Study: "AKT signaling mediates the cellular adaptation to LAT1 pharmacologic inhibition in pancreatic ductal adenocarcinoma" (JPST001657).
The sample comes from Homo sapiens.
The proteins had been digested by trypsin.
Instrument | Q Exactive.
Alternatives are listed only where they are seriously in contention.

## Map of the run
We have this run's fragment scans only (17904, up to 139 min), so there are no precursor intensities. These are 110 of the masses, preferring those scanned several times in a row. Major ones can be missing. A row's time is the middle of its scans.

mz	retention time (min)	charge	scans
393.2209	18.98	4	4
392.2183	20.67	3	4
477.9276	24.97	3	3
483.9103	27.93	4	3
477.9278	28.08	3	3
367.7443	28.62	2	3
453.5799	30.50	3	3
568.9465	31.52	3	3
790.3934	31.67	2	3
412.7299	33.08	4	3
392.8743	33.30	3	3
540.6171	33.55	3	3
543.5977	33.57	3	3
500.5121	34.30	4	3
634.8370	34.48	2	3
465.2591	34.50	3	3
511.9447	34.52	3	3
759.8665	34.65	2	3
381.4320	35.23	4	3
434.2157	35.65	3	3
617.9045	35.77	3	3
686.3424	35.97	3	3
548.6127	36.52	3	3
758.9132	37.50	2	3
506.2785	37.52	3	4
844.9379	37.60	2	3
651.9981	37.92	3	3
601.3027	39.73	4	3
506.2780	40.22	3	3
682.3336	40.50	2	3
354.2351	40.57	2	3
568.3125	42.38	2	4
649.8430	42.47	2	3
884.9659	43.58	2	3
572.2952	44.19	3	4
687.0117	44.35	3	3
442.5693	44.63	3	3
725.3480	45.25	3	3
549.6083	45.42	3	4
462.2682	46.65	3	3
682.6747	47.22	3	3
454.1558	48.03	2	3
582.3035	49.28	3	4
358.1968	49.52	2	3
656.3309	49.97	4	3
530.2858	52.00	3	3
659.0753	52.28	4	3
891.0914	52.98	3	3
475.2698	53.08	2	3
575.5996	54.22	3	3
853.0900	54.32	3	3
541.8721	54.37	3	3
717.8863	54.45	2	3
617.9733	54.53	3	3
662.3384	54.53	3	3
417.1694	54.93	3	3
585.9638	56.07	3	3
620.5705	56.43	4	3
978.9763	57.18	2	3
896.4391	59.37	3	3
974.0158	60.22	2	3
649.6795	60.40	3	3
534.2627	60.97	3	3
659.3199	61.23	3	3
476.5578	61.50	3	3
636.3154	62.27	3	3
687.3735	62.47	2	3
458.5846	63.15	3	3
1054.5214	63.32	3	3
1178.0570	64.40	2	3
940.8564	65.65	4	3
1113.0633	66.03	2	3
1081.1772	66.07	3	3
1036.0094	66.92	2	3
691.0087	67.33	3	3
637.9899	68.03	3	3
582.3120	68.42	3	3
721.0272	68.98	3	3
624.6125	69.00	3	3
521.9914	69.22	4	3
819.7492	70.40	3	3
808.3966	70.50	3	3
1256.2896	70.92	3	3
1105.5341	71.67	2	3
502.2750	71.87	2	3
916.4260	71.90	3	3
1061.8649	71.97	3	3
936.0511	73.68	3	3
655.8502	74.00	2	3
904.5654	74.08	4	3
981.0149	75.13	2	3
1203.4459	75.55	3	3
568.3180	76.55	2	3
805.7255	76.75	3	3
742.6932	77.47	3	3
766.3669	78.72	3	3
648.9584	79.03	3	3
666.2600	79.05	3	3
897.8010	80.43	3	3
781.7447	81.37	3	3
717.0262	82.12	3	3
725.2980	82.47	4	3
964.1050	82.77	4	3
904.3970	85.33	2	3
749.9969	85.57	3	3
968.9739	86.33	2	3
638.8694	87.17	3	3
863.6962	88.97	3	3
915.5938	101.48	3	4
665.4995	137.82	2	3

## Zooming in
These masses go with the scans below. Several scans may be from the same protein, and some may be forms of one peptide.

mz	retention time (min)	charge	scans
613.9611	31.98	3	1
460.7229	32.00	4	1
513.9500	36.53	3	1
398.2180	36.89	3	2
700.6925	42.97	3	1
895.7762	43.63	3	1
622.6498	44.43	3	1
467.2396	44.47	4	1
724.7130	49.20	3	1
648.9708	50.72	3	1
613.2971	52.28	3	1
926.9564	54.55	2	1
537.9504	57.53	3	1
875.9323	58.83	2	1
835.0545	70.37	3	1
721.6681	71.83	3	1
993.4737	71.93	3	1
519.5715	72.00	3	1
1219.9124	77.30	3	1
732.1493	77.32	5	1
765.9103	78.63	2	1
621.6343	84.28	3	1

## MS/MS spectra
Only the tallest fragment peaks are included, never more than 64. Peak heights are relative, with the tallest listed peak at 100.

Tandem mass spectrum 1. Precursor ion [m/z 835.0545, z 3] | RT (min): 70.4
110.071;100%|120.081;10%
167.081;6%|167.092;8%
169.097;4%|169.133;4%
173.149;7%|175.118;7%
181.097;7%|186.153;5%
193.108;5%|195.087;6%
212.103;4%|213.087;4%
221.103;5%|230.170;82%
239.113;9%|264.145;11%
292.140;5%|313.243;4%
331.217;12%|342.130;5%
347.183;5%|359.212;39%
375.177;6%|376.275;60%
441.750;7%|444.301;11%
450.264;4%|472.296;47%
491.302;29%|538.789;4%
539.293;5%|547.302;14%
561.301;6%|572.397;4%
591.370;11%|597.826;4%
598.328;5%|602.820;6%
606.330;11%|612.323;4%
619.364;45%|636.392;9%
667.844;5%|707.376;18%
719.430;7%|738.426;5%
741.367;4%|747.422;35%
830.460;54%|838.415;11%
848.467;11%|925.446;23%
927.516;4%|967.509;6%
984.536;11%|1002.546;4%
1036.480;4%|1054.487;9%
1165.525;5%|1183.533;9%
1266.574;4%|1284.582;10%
Putative peptide: [TMT6plex]-ELFQT[Phospho]PGHTEESMTDDK[TMT6plex]
Confidence: 0.90
Alternative assignments: [TMT6plex]-ELFQTPGHT[Phospho]EESMTDDK[TMT6plex] - 0.10
Protein: Proliferation marker protein Ki-67 (MKI67, P46013)
Interpreted peaks for the first candidate: 110.07: H immonium; 120.08: F immonium; 167.09: int(GH-CO); 195.09: int(GH); 221.10: int(HT-H2O); 230.17: cleaved tag; 239.11: int(HT); 292.14: int(PGH); 331.22: a1+; 359.21: b1+; 376.28: y1+; 444.30: a2+; 472.30: b2+; 491.30: y2+; 561.30: b8-H3PO4++; 591.37: a3+; 606.33: y3+; 619.36: b3+; 707.38: y4+; 719.43: a4+; 747.42: b4+; 830.46: b5-H3PO4+; 838.42: y5+; 925.45: y6+; 927.52: b6-H3PO4+; 984.54: b7-H3PO4+; 1036.48: y7-H2O+; 1054.49: y7+; 1165.53: y8-H2O+; 1183.53: y8+; 1266.57: y9-H2O+; 1284.58: y9+

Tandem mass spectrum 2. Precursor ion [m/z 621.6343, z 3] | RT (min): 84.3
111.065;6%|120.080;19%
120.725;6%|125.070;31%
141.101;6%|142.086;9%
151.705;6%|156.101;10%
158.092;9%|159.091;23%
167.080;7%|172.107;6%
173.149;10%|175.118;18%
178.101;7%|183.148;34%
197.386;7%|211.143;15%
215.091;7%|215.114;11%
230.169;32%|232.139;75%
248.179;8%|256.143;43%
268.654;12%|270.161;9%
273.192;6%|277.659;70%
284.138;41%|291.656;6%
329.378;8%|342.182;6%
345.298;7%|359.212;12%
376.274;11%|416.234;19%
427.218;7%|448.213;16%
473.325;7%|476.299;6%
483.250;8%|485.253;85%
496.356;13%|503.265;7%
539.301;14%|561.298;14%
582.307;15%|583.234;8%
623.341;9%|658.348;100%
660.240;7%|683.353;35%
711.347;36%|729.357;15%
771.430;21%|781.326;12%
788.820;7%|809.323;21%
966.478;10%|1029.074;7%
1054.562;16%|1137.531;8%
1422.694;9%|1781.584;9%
Putative peptide: [TMT6plex]-EGS[Phospho]PEPWLPLTDGR
Confidence: 0.99
Protein: Pleckstrin homology domain-containing family N member 1 (PLEKHN1, Q494U1)
Interpreted peaks: 158.09: y1-NH3+; 159.09: W immonium; 175.12: y1+; 183.15: int(LP-CO); 211.14: int(LP); 215.11: y2-NH3+; 230.17: cleaved tag; 232.14: y2+; 256.14: int(PW-CO); 284.14: int(PW); 359.21: b1+; 416.23: b2+; 427.22: int(PLTD); 448.21: y4+; 485.25: b3-H3PO4+; 561.30: y5+; 582.31: b4-H3PO4+; 583.23: b3+; 658.35: y6+; 711.35: b5-H3PO4+; 771.43: y7+; 781.33: a5+; 809.32: b5+; 1054.56: y9+

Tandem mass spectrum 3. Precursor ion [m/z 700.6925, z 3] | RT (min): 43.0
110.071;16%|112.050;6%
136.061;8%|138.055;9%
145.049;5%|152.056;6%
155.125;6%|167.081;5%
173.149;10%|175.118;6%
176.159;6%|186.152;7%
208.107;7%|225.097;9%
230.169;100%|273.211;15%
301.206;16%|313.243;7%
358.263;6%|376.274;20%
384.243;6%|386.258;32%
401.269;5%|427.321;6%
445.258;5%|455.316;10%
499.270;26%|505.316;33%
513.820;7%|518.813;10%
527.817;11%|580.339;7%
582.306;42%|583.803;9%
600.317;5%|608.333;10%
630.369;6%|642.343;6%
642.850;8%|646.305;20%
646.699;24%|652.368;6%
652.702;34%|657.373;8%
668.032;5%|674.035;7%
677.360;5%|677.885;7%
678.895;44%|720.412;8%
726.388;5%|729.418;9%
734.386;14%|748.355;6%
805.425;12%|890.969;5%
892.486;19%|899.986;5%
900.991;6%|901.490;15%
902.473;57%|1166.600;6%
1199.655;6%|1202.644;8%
Putative peptide: [TMT6plex]-AM[Oxidation]DT[Phospho]PK[TMT6plex]PAGGDEK[TMT6plex]
Confidence: 0.99
Protein: Proliferation marker protein Ki-67 (MKI67, P46013)
Interpreted peaks: 230.17: cleaved tag; 273.21: a1+; 301.21: b1+; 358.26: y1-H2O+; 376.27: y1+; 384.24: b2-CH4SO+; 499.27: b3-CH4SO+; 505.32: y2+; 630.37: y8++; 646.31: b4-H3PO4+; 668.03: precursor-H3PO4+++; 677.36: y4+; 678.90: y9++; 720.41: y10-H3PO4++; 734.39: y5+; 805.43: y6+; 902.47: y7+

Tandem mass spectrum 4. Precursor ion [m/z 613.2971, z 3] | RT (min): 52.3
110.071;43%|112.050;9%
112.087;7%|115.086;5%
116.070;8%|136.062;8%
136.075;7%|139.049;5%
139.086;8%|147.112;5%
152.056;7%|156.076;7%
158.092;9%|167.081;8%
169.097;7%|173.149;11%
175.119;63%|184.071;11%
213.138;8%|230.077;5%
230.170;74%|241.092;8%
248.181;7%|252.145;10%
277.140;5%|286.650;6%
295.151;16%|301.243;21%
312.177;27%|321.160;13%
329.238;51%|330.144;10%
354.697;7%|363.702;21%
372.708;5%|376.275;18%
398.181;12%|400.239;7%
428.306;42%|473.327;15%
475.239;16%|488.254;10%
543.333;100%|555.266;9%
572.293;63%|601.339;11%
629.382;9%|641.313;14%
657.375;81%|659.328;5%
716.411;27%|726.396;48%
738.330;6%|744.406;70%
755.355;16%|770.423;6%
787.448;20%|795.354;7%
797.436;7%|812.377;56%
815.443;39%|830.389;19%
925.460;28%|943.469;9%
Putative peptide: [TMT6plex]-VVDNSALGNS[Phospho]PYHR
Confidence: 0.99
Protein: Large ribosomal subunit protein uL14m (MRPL14, Q6P1L8)
Interpreted peaks: 110.07: H immonium; 112.09: R-NH3 immonium; 136.08: Y immonium; 158.09: y1-NH3+; 175.12: y1+; 230.08: int(DN); 230.17: cleaved tag; 286.65: y4++; 295.15: y2-NH3+; 301.24: a1+; 312.18: y2+; 321.16: y5-H3PO4++; 329.24: b1+; 398.18: int(PYH); 428.31: b2+; 475.24: y3+; 543.33: b3+; 555.27: y4-NH3+; 572.29: y4+; 629.38: a4+; 641.31: y5-H3PO4+; 657.38: b4+; 716.41: a5+; 726.40: b5-H2O+; 744.41: b5+; 755.36: y6-H3PO4+; 787.45: a6+; 797.44: b6-H2O+; 812.38: y7-H3PO4+; 815.44: b6+; 925.46: y8-H3PO4+

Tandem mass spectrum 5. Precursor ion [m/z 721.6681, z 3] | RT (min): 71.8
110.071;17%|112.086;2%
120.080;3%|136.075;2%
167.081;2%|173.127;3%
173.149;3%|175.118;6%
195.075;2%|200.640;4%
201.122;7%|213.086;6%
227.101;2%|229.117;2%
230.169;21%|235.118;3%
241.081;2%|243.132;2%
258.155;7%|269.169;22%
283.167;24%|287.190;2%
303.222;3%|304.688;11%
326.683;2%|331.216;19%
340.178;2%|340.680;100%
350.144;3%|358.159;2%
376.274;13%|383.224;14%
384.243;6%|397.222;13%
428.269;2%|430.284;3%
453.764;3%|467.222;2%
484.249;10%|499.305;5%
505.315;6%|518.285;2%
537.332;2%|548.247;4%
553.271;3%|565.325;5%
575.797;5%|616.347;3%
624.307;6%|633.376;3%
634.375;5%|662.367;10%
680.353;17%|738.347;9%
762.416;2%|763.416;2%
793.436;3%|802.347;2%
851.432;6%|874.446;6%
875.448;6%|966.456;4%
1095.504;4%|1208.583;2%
Putative peptide: [TMT6plex]-TPHDILEDINAS[Phospho]PEM[Oxidation]R
Confidence: 0.99
Protein: Nuclear receptor coactivator 3 (NCOA3, Q9Y6Q9)
Interpreted peaks: 110.07: H immonium; 112.09: R-NH3 immonium; 175.12: y1+; 201.12: int(DI-CO); 227.10: int(PE); 229.12: int(DI); 230.17: cleaved tag; 235.12: int(PH); 243.13: int(LE); 258.16: y2-CH4SO+; 283.17: b3++; 303.22: a1+; 331.22: b1+; 340.68: b4++; 350.14: int(PHD); 358.16: int(LED); 397.22: b5++; 428.27: b2+; 453.76: b6++; 484.25: y4-CH4SO+; 518.29: b7++; 537.33: a3+; 548.25: y4+; 565.33: b3+; 575.80: b8++; 680.35: b4+; 793.44: b5+; 802.35: y7-H3PO4+

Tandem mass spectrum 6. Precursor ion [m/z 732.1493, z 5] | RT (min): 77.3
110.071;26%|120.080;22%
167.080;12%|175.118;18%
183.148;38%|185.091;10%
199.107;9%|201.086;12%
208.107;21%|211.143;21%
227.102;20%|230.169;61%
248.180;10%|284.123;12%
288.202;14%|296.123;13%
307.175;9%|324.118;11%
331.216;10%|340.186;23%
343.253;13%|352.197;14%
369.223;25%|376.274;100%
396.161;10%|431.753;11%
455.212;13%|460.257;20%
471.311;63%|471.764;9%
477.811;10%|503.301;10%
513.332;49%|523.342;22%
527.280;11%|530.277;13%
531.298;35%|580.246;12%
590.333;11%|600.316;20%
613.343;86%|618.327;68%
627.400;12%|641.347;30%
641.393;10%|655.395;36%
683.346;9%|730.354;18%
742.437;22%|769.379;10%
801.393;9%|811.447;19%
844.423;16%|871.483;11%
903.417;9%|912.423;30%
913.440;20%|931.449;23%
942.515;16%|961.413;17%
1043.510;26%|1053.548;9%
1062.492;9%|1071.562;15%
Putative peptide: [TMT6plex]-TEASPESMLS[Phospho]PSHGSNPIEDPLEAETQHK[TMT6plex]
Confidence: 0.80
Alternative assignments: [TMT6plex]-TEASPESMLSPS[Phospho]HGSNPIEDPLEAETQHK[TMT6plex] - 0.10; [TMT6plex]-TEASPESMLSPSHGS[Phospho]NPIEDPLEAETQHK[TMT6plex] - 0.05
Protein: Isoform 2 of Bromodomain-containing protein 8 (BRD8, Q9H0E9-2) (or a close relative)
Interpreted peaks for the first candidate: 110.07: H immonium; 167.08: int(SP-H2O); 183.15: int(PI-CO); 185.09: int(SP); 199.11: int(PE-CO); 201.09: int(EA); 211.14: int(PI); 227.10: int(PE); 230.17: cleaved tag; 331.22: b1+; 340.19: int(PIE); 376.27: y1+; 396.16: int(HGSN); 455.21: int(PIED); 460.26: b2+; 471.76: y6++; 503.30: a3+; 513.33: y2+; 527.28: y7-H2O++; 531.30: b3+; 580.25: int(PSHGSN); 590.33: a4+; 600.32: b4-H2O+; 618.33: b4+; 641.35: y9++; 641.39: y3+; 742.44: y4+; 844.42: b6+; 871.48: y5+; 912.42: b16-H3PO4++; 913.44: b7-H2O+; 931.45: b7+; 942.52: y6+; 961.41: b16++; 1053.55: y7-H2O+; 1062.49: b8+; 1071.56: y7+

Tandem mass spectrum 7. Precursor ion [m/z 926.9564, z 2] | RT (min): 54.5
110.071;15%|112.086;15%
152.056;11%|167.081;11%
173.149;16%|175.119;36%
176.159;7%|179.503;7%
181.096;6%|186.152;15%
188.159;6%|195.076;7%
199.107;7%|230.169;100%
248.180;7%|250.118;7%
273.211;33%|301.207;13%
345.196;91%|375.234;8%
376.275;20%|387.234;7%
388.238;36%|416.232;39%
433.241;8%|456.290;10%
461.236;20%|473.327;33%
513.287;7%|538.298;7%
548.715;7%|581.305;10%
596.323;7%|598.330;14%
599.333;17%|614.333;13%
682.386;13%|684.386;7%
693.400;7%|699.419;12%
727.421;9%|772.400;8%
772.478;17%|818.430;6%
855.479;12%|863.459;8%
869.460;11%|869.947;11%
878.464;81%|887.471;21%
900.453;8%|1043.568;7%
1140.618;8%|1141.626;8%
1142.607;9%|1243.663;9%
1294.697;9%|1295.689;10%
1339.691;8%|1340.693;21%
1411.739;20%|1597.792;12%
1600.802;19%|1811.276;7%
Putative peptide: [TMT6plex]-DAPTIQQSSPGS[Phospho]SLR
Confidence: 0.60
Alternative assignments: [TMT6plex]-DAPTIQQSS[Phospho]PGSSLR - 0.25; [TMT6plex]-DAPTIQQS[Phospho]SPGSSLR - 0.10
Protein: Sialidase-3 (NEU3, Q9UQ49)
Interpreted peaks for the first candidate: 112.09: R-NH3 immonium; 175.12: y1+; 230.17: cleaved tag; 345.20: b1+; 375.23: y3+; 388.24: a2+; 416.23: b2+; 513.29: b3+; 596.32: b4-H2O+; 598.33: y6-H3PO4+; 614.33: b4+; 699.42: a5+; 727.42: b5+; 772.40: y8-H3PO4+; 855.48: b6+; 900.45: y9-H3PO4+; 1339.69: y13-H3PO4+

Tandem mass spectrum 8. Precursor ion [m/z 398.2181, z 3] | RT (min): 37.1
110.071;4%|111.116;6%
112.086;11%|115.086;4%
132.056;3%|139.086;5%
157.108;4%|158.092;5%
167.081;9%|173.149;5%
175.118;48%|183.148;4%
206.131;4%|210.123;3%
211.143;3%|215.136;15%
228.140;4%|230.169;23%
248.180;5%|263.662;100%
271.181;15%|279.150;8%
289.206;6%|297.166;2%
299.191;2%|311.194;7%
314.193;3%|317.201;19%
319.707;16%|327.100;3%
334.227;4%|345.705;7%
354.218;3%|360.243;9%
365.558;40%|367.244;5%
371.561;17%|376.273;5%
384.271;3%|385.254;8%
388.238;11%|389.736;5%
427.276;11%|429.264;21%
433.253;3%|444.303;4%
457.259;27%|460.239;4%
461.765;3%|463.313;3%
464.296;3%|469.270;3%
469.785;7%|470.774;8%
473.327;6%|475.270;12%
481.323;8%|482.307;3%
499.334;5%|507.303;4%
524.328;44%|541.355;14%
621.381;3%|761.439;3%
Putative peptide: [TMT6plex]-SAS[Phospho]PPLRR
Confidence: 0.99
Protein: Proliferation marker protein Ki-67 (MKI67, P46013)
Interpreted peaks: 112.09: R-NH3 immonium; 157.11: y1-H2O+; 158.09: y1-NH3+; 175.12: y1+; 183.15: int(PL-CO); 211.14: int(PL); 230.17: cleaved tag; 271.18: y4++; 289.21: a1+; 311.19: y5-NH3++; 314.19: y2-NH3+; 317.20: b1+; 319.71: y5++; 354.22: y6-H3PO4++; 360.24: a2+; 365.56: precursor-H3PO4+++; 367.24: int(PLR); 388.24: b2+; 389.74: y7-H3PO4++; 427.28: y3-NH3+; 444.30: y3+; 457.26: b3-H3PO4+; 464.30: int(PPLR); 524.33: y4-NH3+; 541.36: y4+; 621.38: y5-NH3+

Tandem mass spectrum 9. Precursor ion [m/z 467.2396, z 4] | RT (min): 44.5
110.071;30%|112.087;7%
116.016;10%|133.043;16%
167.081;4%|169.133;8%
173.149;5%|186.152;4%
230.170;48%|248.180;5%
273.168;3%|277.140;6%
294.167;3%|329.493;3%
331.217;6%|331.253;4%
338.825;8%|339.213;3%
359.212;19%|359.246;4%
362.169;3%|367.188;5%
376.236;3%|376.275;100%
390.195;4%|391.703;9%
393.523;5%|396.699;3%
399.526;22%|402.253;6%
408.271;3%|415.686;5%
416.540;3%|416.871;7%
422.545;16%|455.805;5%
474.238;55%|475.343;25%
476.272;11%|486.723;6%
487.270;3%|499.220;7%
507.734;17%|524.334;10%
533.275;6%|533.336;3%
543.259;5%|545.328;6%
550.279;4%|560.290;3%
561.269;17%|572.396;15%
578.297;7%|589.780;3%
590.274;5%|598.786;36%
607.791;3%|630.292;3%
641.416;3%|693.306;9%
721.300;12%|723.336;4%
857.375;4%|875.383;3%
Putative peptide: [TMT6plex]-EDSC[Carbamidomethyl]HRLS[Phospho]PVK[TMT6plex]
Confidence: 0.99
Protein: Leucine-rich repeat and calponin homology domain-containing protein 1 (LRCH1, Q9Y2L9)
Interpreted peaks: 110.07: H immonium; 112.09: R-NH3 immonium; 133.04: C(cam) immonium; 230.17: cleaved tag; 294.17: int(HR); 331.22: a1+; 338.83: b6+++; 359.21: b1+; 359.25: y1-NH3+; 376.28: y1+; 455.81: y6-H3PO4++; 474.24: b2+; 475.34: y2+; 499.22: b6-NH3++; 507.73: b6++; 524.33: y7-H3PO4++; 533.28: a3+; 543.26: b3-H2O+; 561.27: b3+; 572.40: y3+; 598.79: b8-H3PO4++; 641.42: y4-H3PO4+; 693.31: a4+; 721.30: b4+

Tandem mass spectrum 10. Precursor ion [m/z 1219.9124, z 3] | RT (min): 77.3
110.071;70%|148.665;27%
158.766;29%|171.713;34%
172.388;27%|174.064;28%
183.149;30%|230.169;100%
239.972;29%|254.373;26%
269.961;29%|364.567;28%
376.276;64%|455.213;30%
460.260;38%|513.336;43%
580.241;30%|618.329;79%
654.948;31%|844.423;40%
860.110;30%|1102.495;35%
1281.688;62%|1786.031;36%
Putative peptide: [TMT6plex]-TEASPESMLS[Phospho]PSHGSNPIEDPLEAETQHK[TMT6plex] selected as M+1
Confidence: 0.30
Alternative assignments: [TMT6plex]-TEASPES[Phospho]MLSPSHGSNPIEDPLEAETQHK[TMT6plex] selected as M+1 - 0.20; [TMT6plex]-TEASPESMLSPS[Phospho]HGSNPIEDPLEAETQHK[TMT6plex] selected as M+1 - 0.05; none of these - 0.45
Protein: Isoform 2 of Bromodomain-containing protein 8 (BRD8, Q9H0E9-2) (or a close relative), if the peptide is right
Interpreted peaks for the first candidate: 110.07: H immonium; 230.17: cleaved tag; 376.28: y1+; 455.21: int(PIED); 460.26: b2+; 513.34: y2+; 618.33: b4+; 844.42: b6+; 1281.69: y9+

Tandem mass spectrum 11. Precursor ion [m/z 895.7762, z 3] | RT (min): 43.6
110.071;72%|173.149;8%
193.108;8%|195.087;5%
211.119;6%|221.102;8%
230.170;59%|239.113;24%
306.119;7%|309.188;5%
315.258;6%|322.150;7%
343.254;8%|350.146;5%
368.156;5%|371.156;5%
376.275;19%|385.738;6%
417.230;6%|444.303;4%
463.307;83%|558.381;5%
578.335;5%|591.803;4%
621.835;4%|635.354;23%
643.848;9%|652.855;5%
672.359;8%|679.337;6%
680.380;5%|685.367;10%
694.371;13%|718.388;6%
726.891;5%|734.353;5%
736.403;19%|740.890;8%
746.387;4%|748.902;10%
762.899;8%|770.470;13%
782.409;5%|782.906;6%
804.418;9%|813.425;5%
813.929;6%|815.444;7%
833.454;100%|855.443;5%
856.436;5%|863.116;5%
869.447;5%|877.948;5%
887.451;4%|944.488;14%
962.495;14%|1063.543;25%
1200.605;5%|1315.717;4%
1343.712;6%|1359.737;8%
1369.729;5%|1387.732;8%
Putative peptide: [TMT6plex]-LTRTS[Phospho]GETTQTHTEPTGDSK[TMT6plex]
Confidence: 0.55
Alternative assignments: [TMT6plex]-LTRT[Phospho]SGETTQTHTEPTGDSK[TMT6plex] - 0.25; [TMT6plex]-LT[Phospho]RTSGETTQTHTEPTGDSK[TMT6plex] - 0.10
Protein: Proliferation marker protein Ki-67 (MKI67, P46013)
Interpreted peaks for the first candidate: 110.07: H immonium; 211.12: int(TH-CO); 221.10: int(TH-H2O); 230.17: cleaved tag; 239.11: int(TH); 315.26: a1+; 343.25: b1+; 350.15: int(HTE-H2O); 368.16: int(HTE); 371.16: int(PTGD); 376.28: y1+; 385.74: b5-H3PO4++; 417.23: y6++; 444.30: b2+; 463.31: y2+; 578.34: y3+; 591.80: y9-H2O++; 635.35: y4+; 643.85: b10-H3PO4++; 694.37: b11-H3PO4++; 718.39: y5-H2O+; 734.35: b11-H2O++; 736.40: y5+; 762.90: b12-H3PO4++; 770.47: b5-H3PO4+; 813.43: b13-H3PO4++; 813.93: b13-H3PO4++ isotope; 815.44: y6-H2O+; 833.45: y6+; 863.12: precursor-H3PO4+++; 877.95: b14-H3PO4++; 944.49: y7-H2O+; 962.50: y7+; 1063.54: y8+; 1200.61: y9+; 1387.73: b11-H3PO4+

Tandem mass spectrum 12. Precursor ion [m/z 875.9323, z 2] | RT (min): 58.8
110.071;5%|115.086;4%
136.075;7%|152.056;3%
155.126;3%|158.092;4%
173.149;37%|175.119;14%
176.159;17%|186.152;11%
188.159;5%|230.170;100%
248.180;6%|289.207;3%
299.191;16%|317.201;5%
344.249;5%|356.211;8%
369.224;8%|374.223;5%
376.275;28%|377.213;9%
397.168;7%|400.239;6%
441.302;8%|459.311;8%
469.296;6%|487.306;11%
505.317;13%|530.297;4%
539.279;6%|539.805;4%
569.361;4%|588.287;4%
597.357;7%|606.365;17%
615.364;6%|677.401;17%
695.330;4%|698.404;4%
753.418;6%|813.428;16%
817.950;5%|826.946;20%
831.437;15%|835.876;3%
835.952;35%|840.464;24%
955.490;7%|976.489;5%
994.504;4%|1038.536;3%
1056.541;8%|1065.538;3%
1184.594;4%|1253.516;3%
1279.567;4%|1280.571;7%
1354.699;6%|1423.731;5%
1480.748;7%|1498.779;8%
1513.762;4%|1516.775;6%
Putative peptide: [TMT6plex]-S[Phospho]GLQTDYATEK[TMT6plex]
Confidence: 0.90
Protein: Proliferation marker protein Ki-67 (MKI67, P46013)
Interpreted peaks: 136.08: Y immonium; 230.17: cleaved tag; 356.21: b2-H3PO4+; 376.28: y1+; 397.17: b1+; 469.30: b3-H3PO4+; 487.31: y2-H2O+; 505.32: y2+; 539.28: a3+; 597.36: b4-H3PO4+; 606.37: y3+; 677.40: y4+; 695.33: b4+; 698.40: b5-H3PO4+; 813.43: b6-H3PO4+; 826.95: precursor-H3PO4++; 840.46: y5+; 955.49: y6+; 976.49: b7-H3PO4+; 1038.54: y7-H2O+; 1056.54: y7+; 1184.59: y8+; 1354.70: y10+

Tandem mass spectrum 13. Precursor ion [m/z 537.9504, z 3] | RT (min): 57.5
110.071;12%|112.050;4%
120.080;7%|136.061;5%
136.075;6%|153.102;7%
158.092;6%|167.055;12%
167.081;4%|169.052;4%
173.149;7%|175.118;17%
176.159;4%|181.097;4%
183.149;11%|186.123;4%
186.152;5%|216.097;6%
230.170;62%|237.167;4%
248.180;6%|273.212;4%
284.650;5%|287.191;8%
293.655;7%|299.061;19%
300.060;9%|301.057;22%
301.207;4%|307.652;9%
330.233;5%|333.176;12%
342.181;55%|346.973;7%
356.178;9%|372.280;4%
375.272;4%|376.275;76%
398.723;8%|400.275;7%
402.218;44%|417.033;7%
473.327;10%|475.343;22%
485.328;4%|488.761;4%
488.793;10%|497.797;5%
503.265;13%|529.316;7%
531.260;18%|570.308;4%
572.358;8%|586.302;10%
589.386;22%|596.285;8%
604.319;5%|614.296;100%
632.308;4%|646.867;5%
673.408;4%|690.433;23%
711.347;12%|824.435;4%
Putative peptide: [TMT6plex]-GDET[Phospho]PLTNVK[TMT6plex]
Confidence: 0.99
Protein: Isoform 2 of Bromodomain-containing protein 8 (BRD8, Q9H0E9-2) (or a close relative)
Interpreted peaks: 216.10: int(TN); 230.17: cleaved tag; 287.19: b1+; 376.28: y1+; 402.22: b2+; 475.34: y2+; 503.27: a3+; 531.26: b3+; 572.36: y3-NH3+; 589.39: y3+; 614.30: b4-H3PO4+; 673.41: y4-NH3+; 690.43: y4+; 711.35: b5-H3PO4+; 824.44: b6-H3PO4+

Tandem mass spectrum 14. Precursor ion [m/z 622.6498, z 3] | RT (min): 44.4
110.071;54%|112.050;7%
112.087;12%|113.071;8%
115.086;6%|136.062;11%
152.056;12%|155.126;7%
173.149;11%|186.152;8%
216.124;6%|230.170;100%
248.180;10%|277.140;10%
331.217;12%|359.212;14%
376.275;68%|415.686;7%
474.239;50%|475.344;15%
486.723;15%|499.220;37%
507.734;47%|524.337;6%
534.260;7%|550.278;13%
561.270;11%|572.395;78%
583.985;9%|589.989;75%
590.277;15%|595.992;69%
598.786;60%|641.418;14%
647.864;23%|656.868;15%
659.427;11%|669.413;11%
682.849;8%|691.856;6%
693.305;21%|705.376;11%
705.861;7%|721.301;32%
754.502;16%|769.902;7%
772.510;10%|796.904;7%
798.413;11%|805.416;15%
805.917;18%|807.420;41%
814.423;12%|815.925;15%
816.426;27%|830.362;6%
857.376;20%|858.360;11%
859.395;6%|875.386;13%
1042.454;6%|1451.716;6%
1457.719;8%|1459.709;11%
Same neutral mass as scan 9, at another charge and at about the same time. The peaks in common include scan 9's b1+, b2+, b3+, b4+, b6++, y1+, y2+ and y3+.
Putative peptide: [TMT6plex]-EDSC[Carbamidomethyl]HRLS[Phospho]PVK[TMT6plex]
Confidence: 0.99
Protein: Leucine-rich repeat and calponin homology domain-containing protein 1 (LRCH1, Q9Y2L9)
Interpreted peaks: 110.07: H immonium; 112.09: R-NH3 immonium; 230.17: cleaved tag; 331.22: a1+; 359.21: b1+; 376.28: y1+; 474.24: b2+; 475.34: y2+; 499.22: b6-NH3++; 507.73: b6++; 524.34: y7-H3PO4++; 561.27: b3+; 572.40: y3+; 589.99: precursor-H3PO4+++; 598.79: b8-H3PO4++; 641.42: y4-H3PO4+; 647.86: y9-H3PO4++; 693.31: a4+; 705.38: y10-H3PO4++; 721.30: b4+; 754.50: y5-H3PO4+; 830.36: a5+; 858.36: b5+

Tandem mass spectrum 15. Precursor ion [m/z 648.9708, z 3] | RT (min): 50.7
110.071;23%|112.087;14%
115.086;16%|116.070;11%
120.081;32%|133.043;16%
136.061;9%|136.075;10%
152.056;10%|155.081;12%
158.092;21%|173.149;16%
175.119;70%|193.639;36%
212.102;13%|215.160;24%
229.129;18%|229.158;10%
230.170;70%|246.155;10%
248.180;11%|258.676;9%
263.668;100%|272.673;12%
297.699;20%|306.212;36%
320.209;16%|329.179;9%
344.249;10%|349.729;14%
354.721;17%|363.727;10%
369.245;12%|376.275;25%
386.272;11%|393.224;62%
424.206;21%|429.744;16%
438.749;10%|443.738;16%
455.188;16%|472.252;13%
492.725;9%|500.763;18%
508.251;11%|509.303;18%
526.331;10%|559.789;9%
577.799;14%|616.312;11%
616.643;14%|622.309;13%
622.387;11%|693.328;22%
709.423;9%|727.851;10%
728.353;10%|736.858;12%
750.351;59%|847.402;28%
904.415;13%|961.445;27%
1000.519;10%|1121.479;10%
Putative peptide: [TMT6plex]-RAS[Phospho]LSC[Carbamidomethyl]GGPGGQDFAR
Confidence: 0.95
Protein: HMG box-containing protein 1 (HBP1, O60381)
Interpreted peaks: 112.09: R-NH3 immonium; 120.08: F immonium; 133.04: C(cam) immonium; 155.08: int(GP); 158.09: y1-NH3+; 175.12: y1+; 193.64: b1++; 212.10: int(GGP); 229.13: y2-NH3+; 229.16: b2++; 230.17: cleaved tag; 246.16: y2+; 263.67: b3-H3PO4++; 320.21: b4-H3PO4++; 363.73: b5-H3PO4++; 386.27: b1+; 393.22: y3+; 424.21: y8++; 443.74: b6-H3PO4++; 455.19: int(PGGQD); 472.25: b7-H3PO4++; 492.73: b6++; 500.76: b8-H3PO4++; 508.25: y4+; 526.33: b3-H3PO4+; 577.80: b10-H3PO4++; 616.31: precursor-H3PO4+++; 616.64: precursor-H3PO4+++ isotope; 693.33: y6+; 727.85: b13-H3PO4++; 728.35: b13-H3PO4++ isotope; 750.35: y7+; 847.40: y8+; 961.45: y10+; 1000.52: b8-H3PO4+; 1121.48: y11+

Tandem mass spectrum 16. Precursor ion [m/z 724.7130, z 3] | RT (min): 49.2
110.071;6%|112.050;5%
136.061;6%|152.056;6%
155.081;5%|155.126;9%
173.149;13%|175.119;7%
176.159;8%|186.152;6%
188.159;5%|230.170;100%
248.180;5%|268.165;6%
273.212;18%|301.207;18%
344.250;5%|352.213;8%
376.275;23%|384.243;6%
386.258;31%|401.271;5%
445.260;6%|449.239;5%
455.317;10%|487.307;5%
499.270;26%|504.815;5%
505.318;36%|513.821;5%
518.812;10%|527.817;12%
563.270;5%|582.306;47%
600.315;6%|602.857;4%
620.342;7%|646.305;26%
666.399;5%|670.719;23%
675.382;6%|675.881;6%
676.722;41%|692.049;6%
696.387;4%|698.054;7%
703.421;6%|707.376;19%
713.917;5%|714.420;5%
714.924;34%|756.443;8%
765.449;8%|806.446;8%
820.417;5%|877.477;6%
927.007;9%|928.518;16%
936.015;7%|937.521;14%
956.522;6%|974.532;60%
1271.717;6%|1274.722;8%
Putative peptide: [TMT6plex]-AM[Oxidation]DT[Phospho]PK[TMT6plex]PAVSDEK[TMT6plex]
Confidence: 0.99
Protein: Proliferation marker protein Ki-67 (MKI67, P46013)
Interpreted peaks: 230.17: cleaved tag; 268.17: int(PAV); 273.21: a1+; 301.21: b1+; 376.28: y1+; 384.24: b2-CH4SO+; 487.31: y2-H2O+; 499.27: b3-CH4SO+; 505.32: y2+; 563.27: b3+; 620.34: y3+; 646.31: b4-H3PO4+; 666.40: y8++; 692.05: precursor-H3PO4+++; 707.38: y4+; 714.92: y9++; 756.44: y10-H3PO4++; 806.45: y5+; 877.48: y6+; 956.52: y7-H2O+; 974.53: y7+

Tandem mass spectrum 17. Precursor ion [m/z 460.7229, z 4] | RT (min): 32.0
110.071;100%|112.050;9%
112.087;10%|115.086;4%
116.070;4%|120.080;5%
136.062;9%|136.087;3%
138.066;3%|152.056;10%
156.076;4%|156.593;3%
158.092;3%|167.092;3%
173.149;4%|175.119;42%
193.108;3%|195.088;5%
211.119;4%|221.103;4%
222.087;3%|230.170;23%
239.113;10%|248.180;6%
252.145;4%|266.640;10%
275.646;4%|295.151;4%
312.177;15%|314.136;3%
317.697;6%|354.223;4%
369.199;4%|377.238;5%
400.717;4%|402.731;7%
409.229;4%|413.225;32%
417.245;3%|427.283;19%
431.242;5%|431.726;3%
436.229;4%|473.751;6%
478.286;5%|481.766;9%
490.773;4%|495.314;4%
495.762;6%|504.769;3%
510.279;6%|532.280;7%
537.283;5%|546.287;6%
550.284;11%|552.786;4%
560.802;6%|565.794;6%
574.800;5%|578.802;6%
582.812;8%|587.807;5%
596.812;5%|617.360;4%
Putative peptide: [TMT6plex]-FTRTS[Phospho]GETTHTHR
Confidence: 0.50
Alternative assignments: [TMT6plex]-FTRT[Phospho]SGETTHTHR - 0.45
Protein: Proliferation marker protein Ki-67 (MKI67, P46013)
Interpreted peaks for the first candidate: 110.07: H immonium; 112.09: R-NH3 immonium; 120.08: F immonium; 156.59: y2++; 158.09: y1-NH3+; 175.12: y1+; 211.12: int(TH-CO); 221.10: int(TH-H2O); 230.17: cleaved tag; 239.11: int(TH); 266.64: y4-H2O++; 275.65: y4++; 295.15: y2-NH3+; 312.18: y2+; 317.70: b3++; 377.24: b1+; 402.73: b5-H3PO4++; 413.23: y3+; 431.24: b6-H3PO4++; 436.23: precursor-H3PO4++++; 478.29: b2+; 495.76: b7-H3PO4++; 546.29: b8-H3PO4++; 550.28: y4+; 596.81: b9-H3PO4++; 617.36: b3-NH3+

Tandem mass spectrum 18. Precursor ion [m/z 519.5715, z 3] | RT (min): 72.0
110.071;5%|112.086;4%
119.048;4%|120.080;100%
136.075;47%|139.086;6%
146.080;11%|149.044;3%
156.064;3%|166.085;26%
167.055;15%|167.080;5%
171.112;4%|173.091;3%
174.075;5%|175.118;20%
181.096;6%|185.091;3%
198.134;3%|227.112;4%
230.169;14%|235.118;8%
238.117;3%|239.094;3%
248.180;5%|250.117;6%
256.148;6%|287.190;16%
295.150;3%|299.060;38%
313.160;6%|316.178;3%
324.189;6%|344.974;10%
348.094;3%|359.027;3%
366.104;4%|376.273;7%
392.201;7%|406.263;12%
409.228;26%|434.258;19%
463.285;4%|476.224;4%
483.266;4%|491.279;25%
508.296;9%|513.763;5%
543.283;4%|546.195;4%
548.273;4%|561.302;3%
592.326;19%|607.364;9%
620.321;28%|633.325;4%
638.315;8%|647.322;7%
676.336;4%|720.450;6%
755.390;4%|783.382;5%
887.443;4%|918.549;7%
Putative peptide: [TMT6plex]-GFGEYSRS[Phospho]PTF
Confidence: 0.90
Protein: BRCA1-A complex subunit Abraxas 1 (ABRAXAS1, Q6UWZ7)
Interpreted peaks: 112.09: R-NH3 immonium; 120.08: F immonium; 136.08: Y immonium; 166.09: y1+; 230.17: cleaved tag; 287.19: b1+; 348.09: int(S[Phospho]PT-H2O); 366.10: int(S[Phospho]PT); 406.26: a2+; 434.26: b2+; 463.29: a3+; 491.28: b3+; 513.76: b7++; 548.27: b8-H3PO4++; 592.33: a4+; 620.32: b4+; 647.32: b10-H3PO4++; 676.34: y6-H3PO4+; 755.39: a5+; 783.38: b5+

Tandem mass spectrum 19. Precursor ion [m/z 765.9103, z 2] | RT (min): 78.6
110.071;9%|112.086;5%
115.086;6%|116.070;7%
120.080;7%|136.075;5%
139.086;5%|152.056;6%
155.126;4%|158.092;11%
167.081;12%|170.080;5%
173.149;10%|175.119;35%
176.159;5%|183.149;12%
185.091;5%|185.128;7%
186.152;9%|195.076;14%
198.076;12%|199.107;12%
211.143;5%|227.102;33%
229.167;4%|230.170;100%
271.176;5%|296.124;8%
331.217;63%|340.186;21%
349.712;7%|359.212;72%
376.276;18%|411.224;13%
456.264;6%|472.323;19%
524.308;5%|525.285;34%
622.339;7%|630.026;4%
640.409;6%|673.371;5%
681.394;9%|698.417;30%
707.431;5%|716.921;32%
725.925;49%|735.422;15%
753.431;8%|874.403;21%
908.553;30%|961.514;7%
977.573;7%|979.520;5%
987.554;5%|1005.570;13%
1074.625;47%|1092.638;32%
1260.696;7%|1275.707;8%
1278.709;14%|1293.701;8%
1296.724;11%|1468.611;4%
Putative peptide: [TMT6plex]-EPS[Phospho]PLPELALR
Confidence: 0.99
Protein: T-box transcription factor TBX2 (TBX2, Q13207)
Interpreted peaks: 112.09: R-NH3 immonium; 158.09: y1-NH3+; 175.12: y1+; 183.15: int(PL-CO); 185.13: int(LA); 199.11: int(PE-CO); 211.14: int(PL); 227.10: int(PE); 230.17: cleaved tag; 271.18: y2-NH3+; 331.22: a1+; 340.19: int(LPE); 349.71: y6++; 359.21: b1+; 411.22: int(PELA); 456.26: b2+; 472.32: y4+; 524.31: int(PELAL); 525.29: b3-H3PO4+; 622.34: b4-H3PO4+; 681.39: y6-NH3+; 698.42: y6+; 716.92: precursor-H3PO4++; 735.42: b5-H3PO4+; 908.55: y8+; 961.51: b7-H3PO4+; 977.57: y9-H3PO4+; 1074.63: y10-H3PO4+

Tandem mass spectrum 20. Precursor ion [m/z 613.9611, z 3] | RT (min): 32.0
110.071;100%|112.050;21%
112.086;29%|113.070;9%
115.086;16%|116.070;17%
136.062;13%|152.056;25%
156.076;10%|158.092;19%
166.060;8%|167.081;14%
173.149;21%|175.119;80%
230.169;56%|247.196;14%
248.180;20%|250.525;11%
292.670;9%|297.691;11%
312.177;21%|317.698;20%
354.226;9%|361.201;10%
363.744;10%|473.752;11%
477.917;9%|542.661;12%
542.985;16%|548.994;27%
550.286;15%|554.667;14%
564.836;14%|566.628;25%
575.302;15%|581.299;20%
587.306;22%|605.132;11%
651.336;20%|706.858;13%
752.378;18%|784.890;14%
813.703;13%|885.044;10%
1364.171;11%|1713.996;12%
Putative peptide: [TMT6plex]-FTRT[Phospho]SGETTHTHR
Confidence: 0.55
Alternative assignments: [TMT6plex]-FTRTS[Phospho]GETTHTHR - 0.30; [TMT6plex]-FT[Phospho]RTSGETTHTHR - 0.10
Protein: Proliferation marker protein Ki-67 (MKI67, P46013)
Interpreted peaks for the first candidate: 110.07: H immonium; 112.09: R-NH3 immonium; 158.09: y1-NH3+; 175.12: y1+; 230.17: cleaved tag; 312.18: y2+; 317.70: b3++; 550.29: y4+; 581.30: precursor-H3PO4+++; 651.34: y5+; 752.38: y6+

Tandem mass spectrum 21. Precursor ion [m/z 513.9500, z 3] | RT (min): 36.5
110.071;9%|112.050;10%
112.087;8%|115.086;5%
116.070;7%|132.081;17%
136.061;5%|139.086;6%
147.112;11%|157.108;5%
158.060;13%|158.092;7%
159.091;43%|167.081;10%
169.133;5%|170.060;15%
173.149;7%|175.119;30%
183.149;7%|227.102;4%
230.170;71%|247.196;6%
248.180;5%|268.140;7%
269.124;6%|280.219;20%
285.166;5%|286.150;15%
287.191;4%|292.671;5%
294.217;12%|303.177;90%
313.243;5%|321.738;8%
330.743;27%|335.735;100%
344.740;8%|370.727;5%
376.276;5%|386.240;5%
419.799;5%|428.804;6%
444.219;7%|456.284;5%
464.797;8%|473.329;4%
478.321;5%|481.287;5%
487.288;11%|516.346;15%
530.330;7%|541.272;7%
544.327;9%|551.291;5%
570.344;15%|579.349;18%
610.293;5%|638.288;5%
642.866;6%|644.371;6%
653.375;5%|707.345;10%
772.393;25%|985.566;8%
Putative peptide: [TMT6plex]-K[TMT6plex]T[Phospho]PVASDQR
Confidence: 0.45
Alternative assignments: none of these - 0.55
Protein: Proliferation marker protein Ki-67 (MKI67, P46013), if the peptide is right
Interpreted peaks: 112.09: R-NH3 immonium; 157.11: y1-H2O+; 158.09: y1-NH3+; 175.12: y1+; 230.17: cleaved tag; 285.17: y2-H2O+; 286.15: y2-NH3+; 294.22: b1++; 303.18: y2+; 335.74: b2-H3PO4++; 481.29: precursor-H3PO4+++; 570.34: b7-H3PO4++; 772.39: y7+

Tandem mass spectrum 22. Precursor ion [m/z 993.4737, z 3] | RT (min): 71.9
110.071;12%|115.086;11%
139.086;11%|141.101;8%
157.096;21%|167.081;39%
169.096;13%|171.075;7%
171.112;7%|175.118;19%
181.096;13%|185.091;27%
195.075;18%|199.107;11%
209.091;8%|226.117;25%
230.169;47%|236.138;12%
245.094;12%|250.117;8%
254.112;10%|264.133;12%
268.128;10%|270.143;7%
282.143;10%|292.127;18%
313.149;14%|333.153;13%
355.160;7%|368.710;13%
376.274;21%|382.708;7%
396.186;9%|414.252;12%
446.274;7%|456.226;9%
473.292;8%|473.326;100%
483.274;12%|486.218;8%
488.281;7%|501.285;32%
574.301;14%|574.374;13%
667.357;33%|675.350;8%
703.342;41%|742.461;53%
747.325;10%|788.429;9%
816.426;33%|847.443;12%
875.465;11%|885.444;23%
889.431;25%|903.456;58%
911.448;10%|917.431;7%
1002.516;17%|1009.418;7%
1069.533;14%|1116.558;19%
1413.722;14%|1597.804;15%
Putative peptide: [TMT6plex]-PSSPS[Phospho]PM[Oxidation]PSSTPSPSLNLGNTEEAIR
Confidence: 0.70
Alternative assignments: [TMT6plex]-PSS[Phospho]PSPM[Oxidation]PSSTPSPSLNLGNTEEAIR - 0.20
Protein: Caveolae-associated protein 2 (CAVIN2, O95810)
Interpreted peaks for the first candidate: 175.12: y1+; 230.17: cleaved tag; 264.13: int(PSP-H2O); 282.14: int(PSP); 414.25: b2+; 473.29: a3+; 483.27: b3-H2O+; 488.28: y4+; 501.29: b3+; 667.36: b5-H3PO4+; 747.33: b5-H2O+; 889.43: y8+; 911.45: b7-H3PO4+; 1002.52: y9+; 1009.42: b7+; 1116.56: y10+; 1413.72: y13+; 1597.80: y15+

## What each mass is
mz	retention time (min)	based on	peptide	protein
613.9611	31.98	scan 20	[TMT6plex]-FTRT[Phospho]SGETTHTHR (site uncertain)	MKI67
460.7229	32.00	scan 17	[TMT6plex]-FTRTS[Phospho]GETTHTHR (site uncertain)	MKI67
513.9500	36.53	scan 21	[TMT6plex]-K[TMT6plex]T[Phospho]PVASDQR (only a guess)	MKI67, if the peptide is right
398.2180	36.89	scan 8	[TMT6plex]-SAS[Phospho]PPLRR	MKI67
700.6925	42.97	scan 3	[TMT6plex]-AM[Oxidation]DT[Phospho]PK[TMT6plex]PAGGDEK[TMT6plex]	MKI67
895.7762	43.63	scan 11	[TMT6plex]-LTRTS[Phospho]GETTQTHTEPTGDSK[TMT6plex] (site uncertain)	MKI67
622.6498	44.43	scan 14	[TMT6plex]-EDSC[Carbamidomethyl]HRLS[Phospho]PVK[TMT6plex]	LRCH1
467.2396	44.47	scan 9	[TMT6plex]-EDSC[Carbamidomethyl]HRLS[Phospho]PVK[TMT6plex]	LRCH1
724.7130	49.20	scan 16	[TMT6plex]-AM[Oxidation]DT[Phospho]PK[TMT6plex]PAVSDEK[TMT6plex]	MKI67
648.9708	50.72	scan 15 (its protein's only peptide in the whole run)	[TMT6plex]-RAS[Phospho]LSC[Carbamidomethyl]GGPGGQDFAR	HBP1 (rests on one peptide)
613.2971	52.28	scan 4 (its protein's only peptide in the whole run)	[TMT6plex]-VVDNSALGNS[Phospho]PYHR	MRPL14 (rests on one peptide)
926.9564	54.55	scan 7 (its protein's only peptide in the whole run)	[TMT6plex]-DAPTIQQSSPGS[Phospho]SLR (site uncertain)	NEU3 (rests on one peptide)
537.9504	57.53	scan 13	[TMT6plex]-GDET[Phospho]PLTNVK[TMT6plex]	BRD8 (or a close relative)
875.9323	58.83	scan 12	[TMT6plex]-S[Phospho]GLQTDYATEK[TMT6plex]	MKI67
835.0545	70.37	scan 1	[TMT6plex]-ELFQT[Phospho]PGHTEESMTDDK[TMT6plex] (site uncertain)	MKI67
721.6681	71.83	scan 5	[TMT6plex]-TPHDILEDINAS[Phospho]PEM[Oxidation]R	NCOA3
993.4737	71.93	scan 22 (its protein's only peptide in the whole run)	[TMT6plex]-PSSPS[Phospho]PM[Oxidation]PSSTPSPSLNLGNTEEAIR (site uncertain)	CAVIN2 (rests on one peptide)
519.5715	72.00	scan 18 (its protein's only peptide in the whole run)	[TMT6plex]-GFGEYSRS[Phospho]PTF	ABRAXAS1 (rests on one peptide)
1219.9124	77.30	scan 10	[TMT6plex]-TEASPESMLS[Phospho]PSHGSNPIEDPLEAETQHK[TMT6plex] selected as M+1 (only a guess)	BRD8 (or a close relative), if the peptide is right
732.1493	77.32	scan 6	[TMT6plex]-TEASPESMLS[Phospho]PSHGSNPIEDPLEAETQHK[TMT6plex] (site uncertain)	BRD8 (or a close relative)
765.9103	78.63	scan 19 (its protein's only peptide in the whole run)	[TMT6plex]-EPS[Phospho]PLPELALR	TBX2 (rests on one peptide)
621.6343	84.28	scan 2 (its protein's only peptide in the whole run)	[TMT6plex]-EGS[Phospho]PEPWLPLTDGR	PLEKHN1 (rests on one peptide)

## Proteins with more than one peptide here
- Scans 1, 3, 8, 11, 12, 16, 17 and 20: 7 peptides of Proliferation marker protein Ki-67 (MKI67, P46013). These scans cover residues 264-274, 825-832, 1044-1056, 1959-1975, 2265-2277, 2386-2398 and 2501-2520 of its 3256 residues. Scan 21 may belong here too.
- Scans 6 and 13: 2 peptides of Isoform 2 of Bromodomain-containing protein 8 (BRD8, Q9H0E9-2). These scans cover residues 639-677 of its 951 residues. Each could also come from a close relative. Scan 10 may belong here too.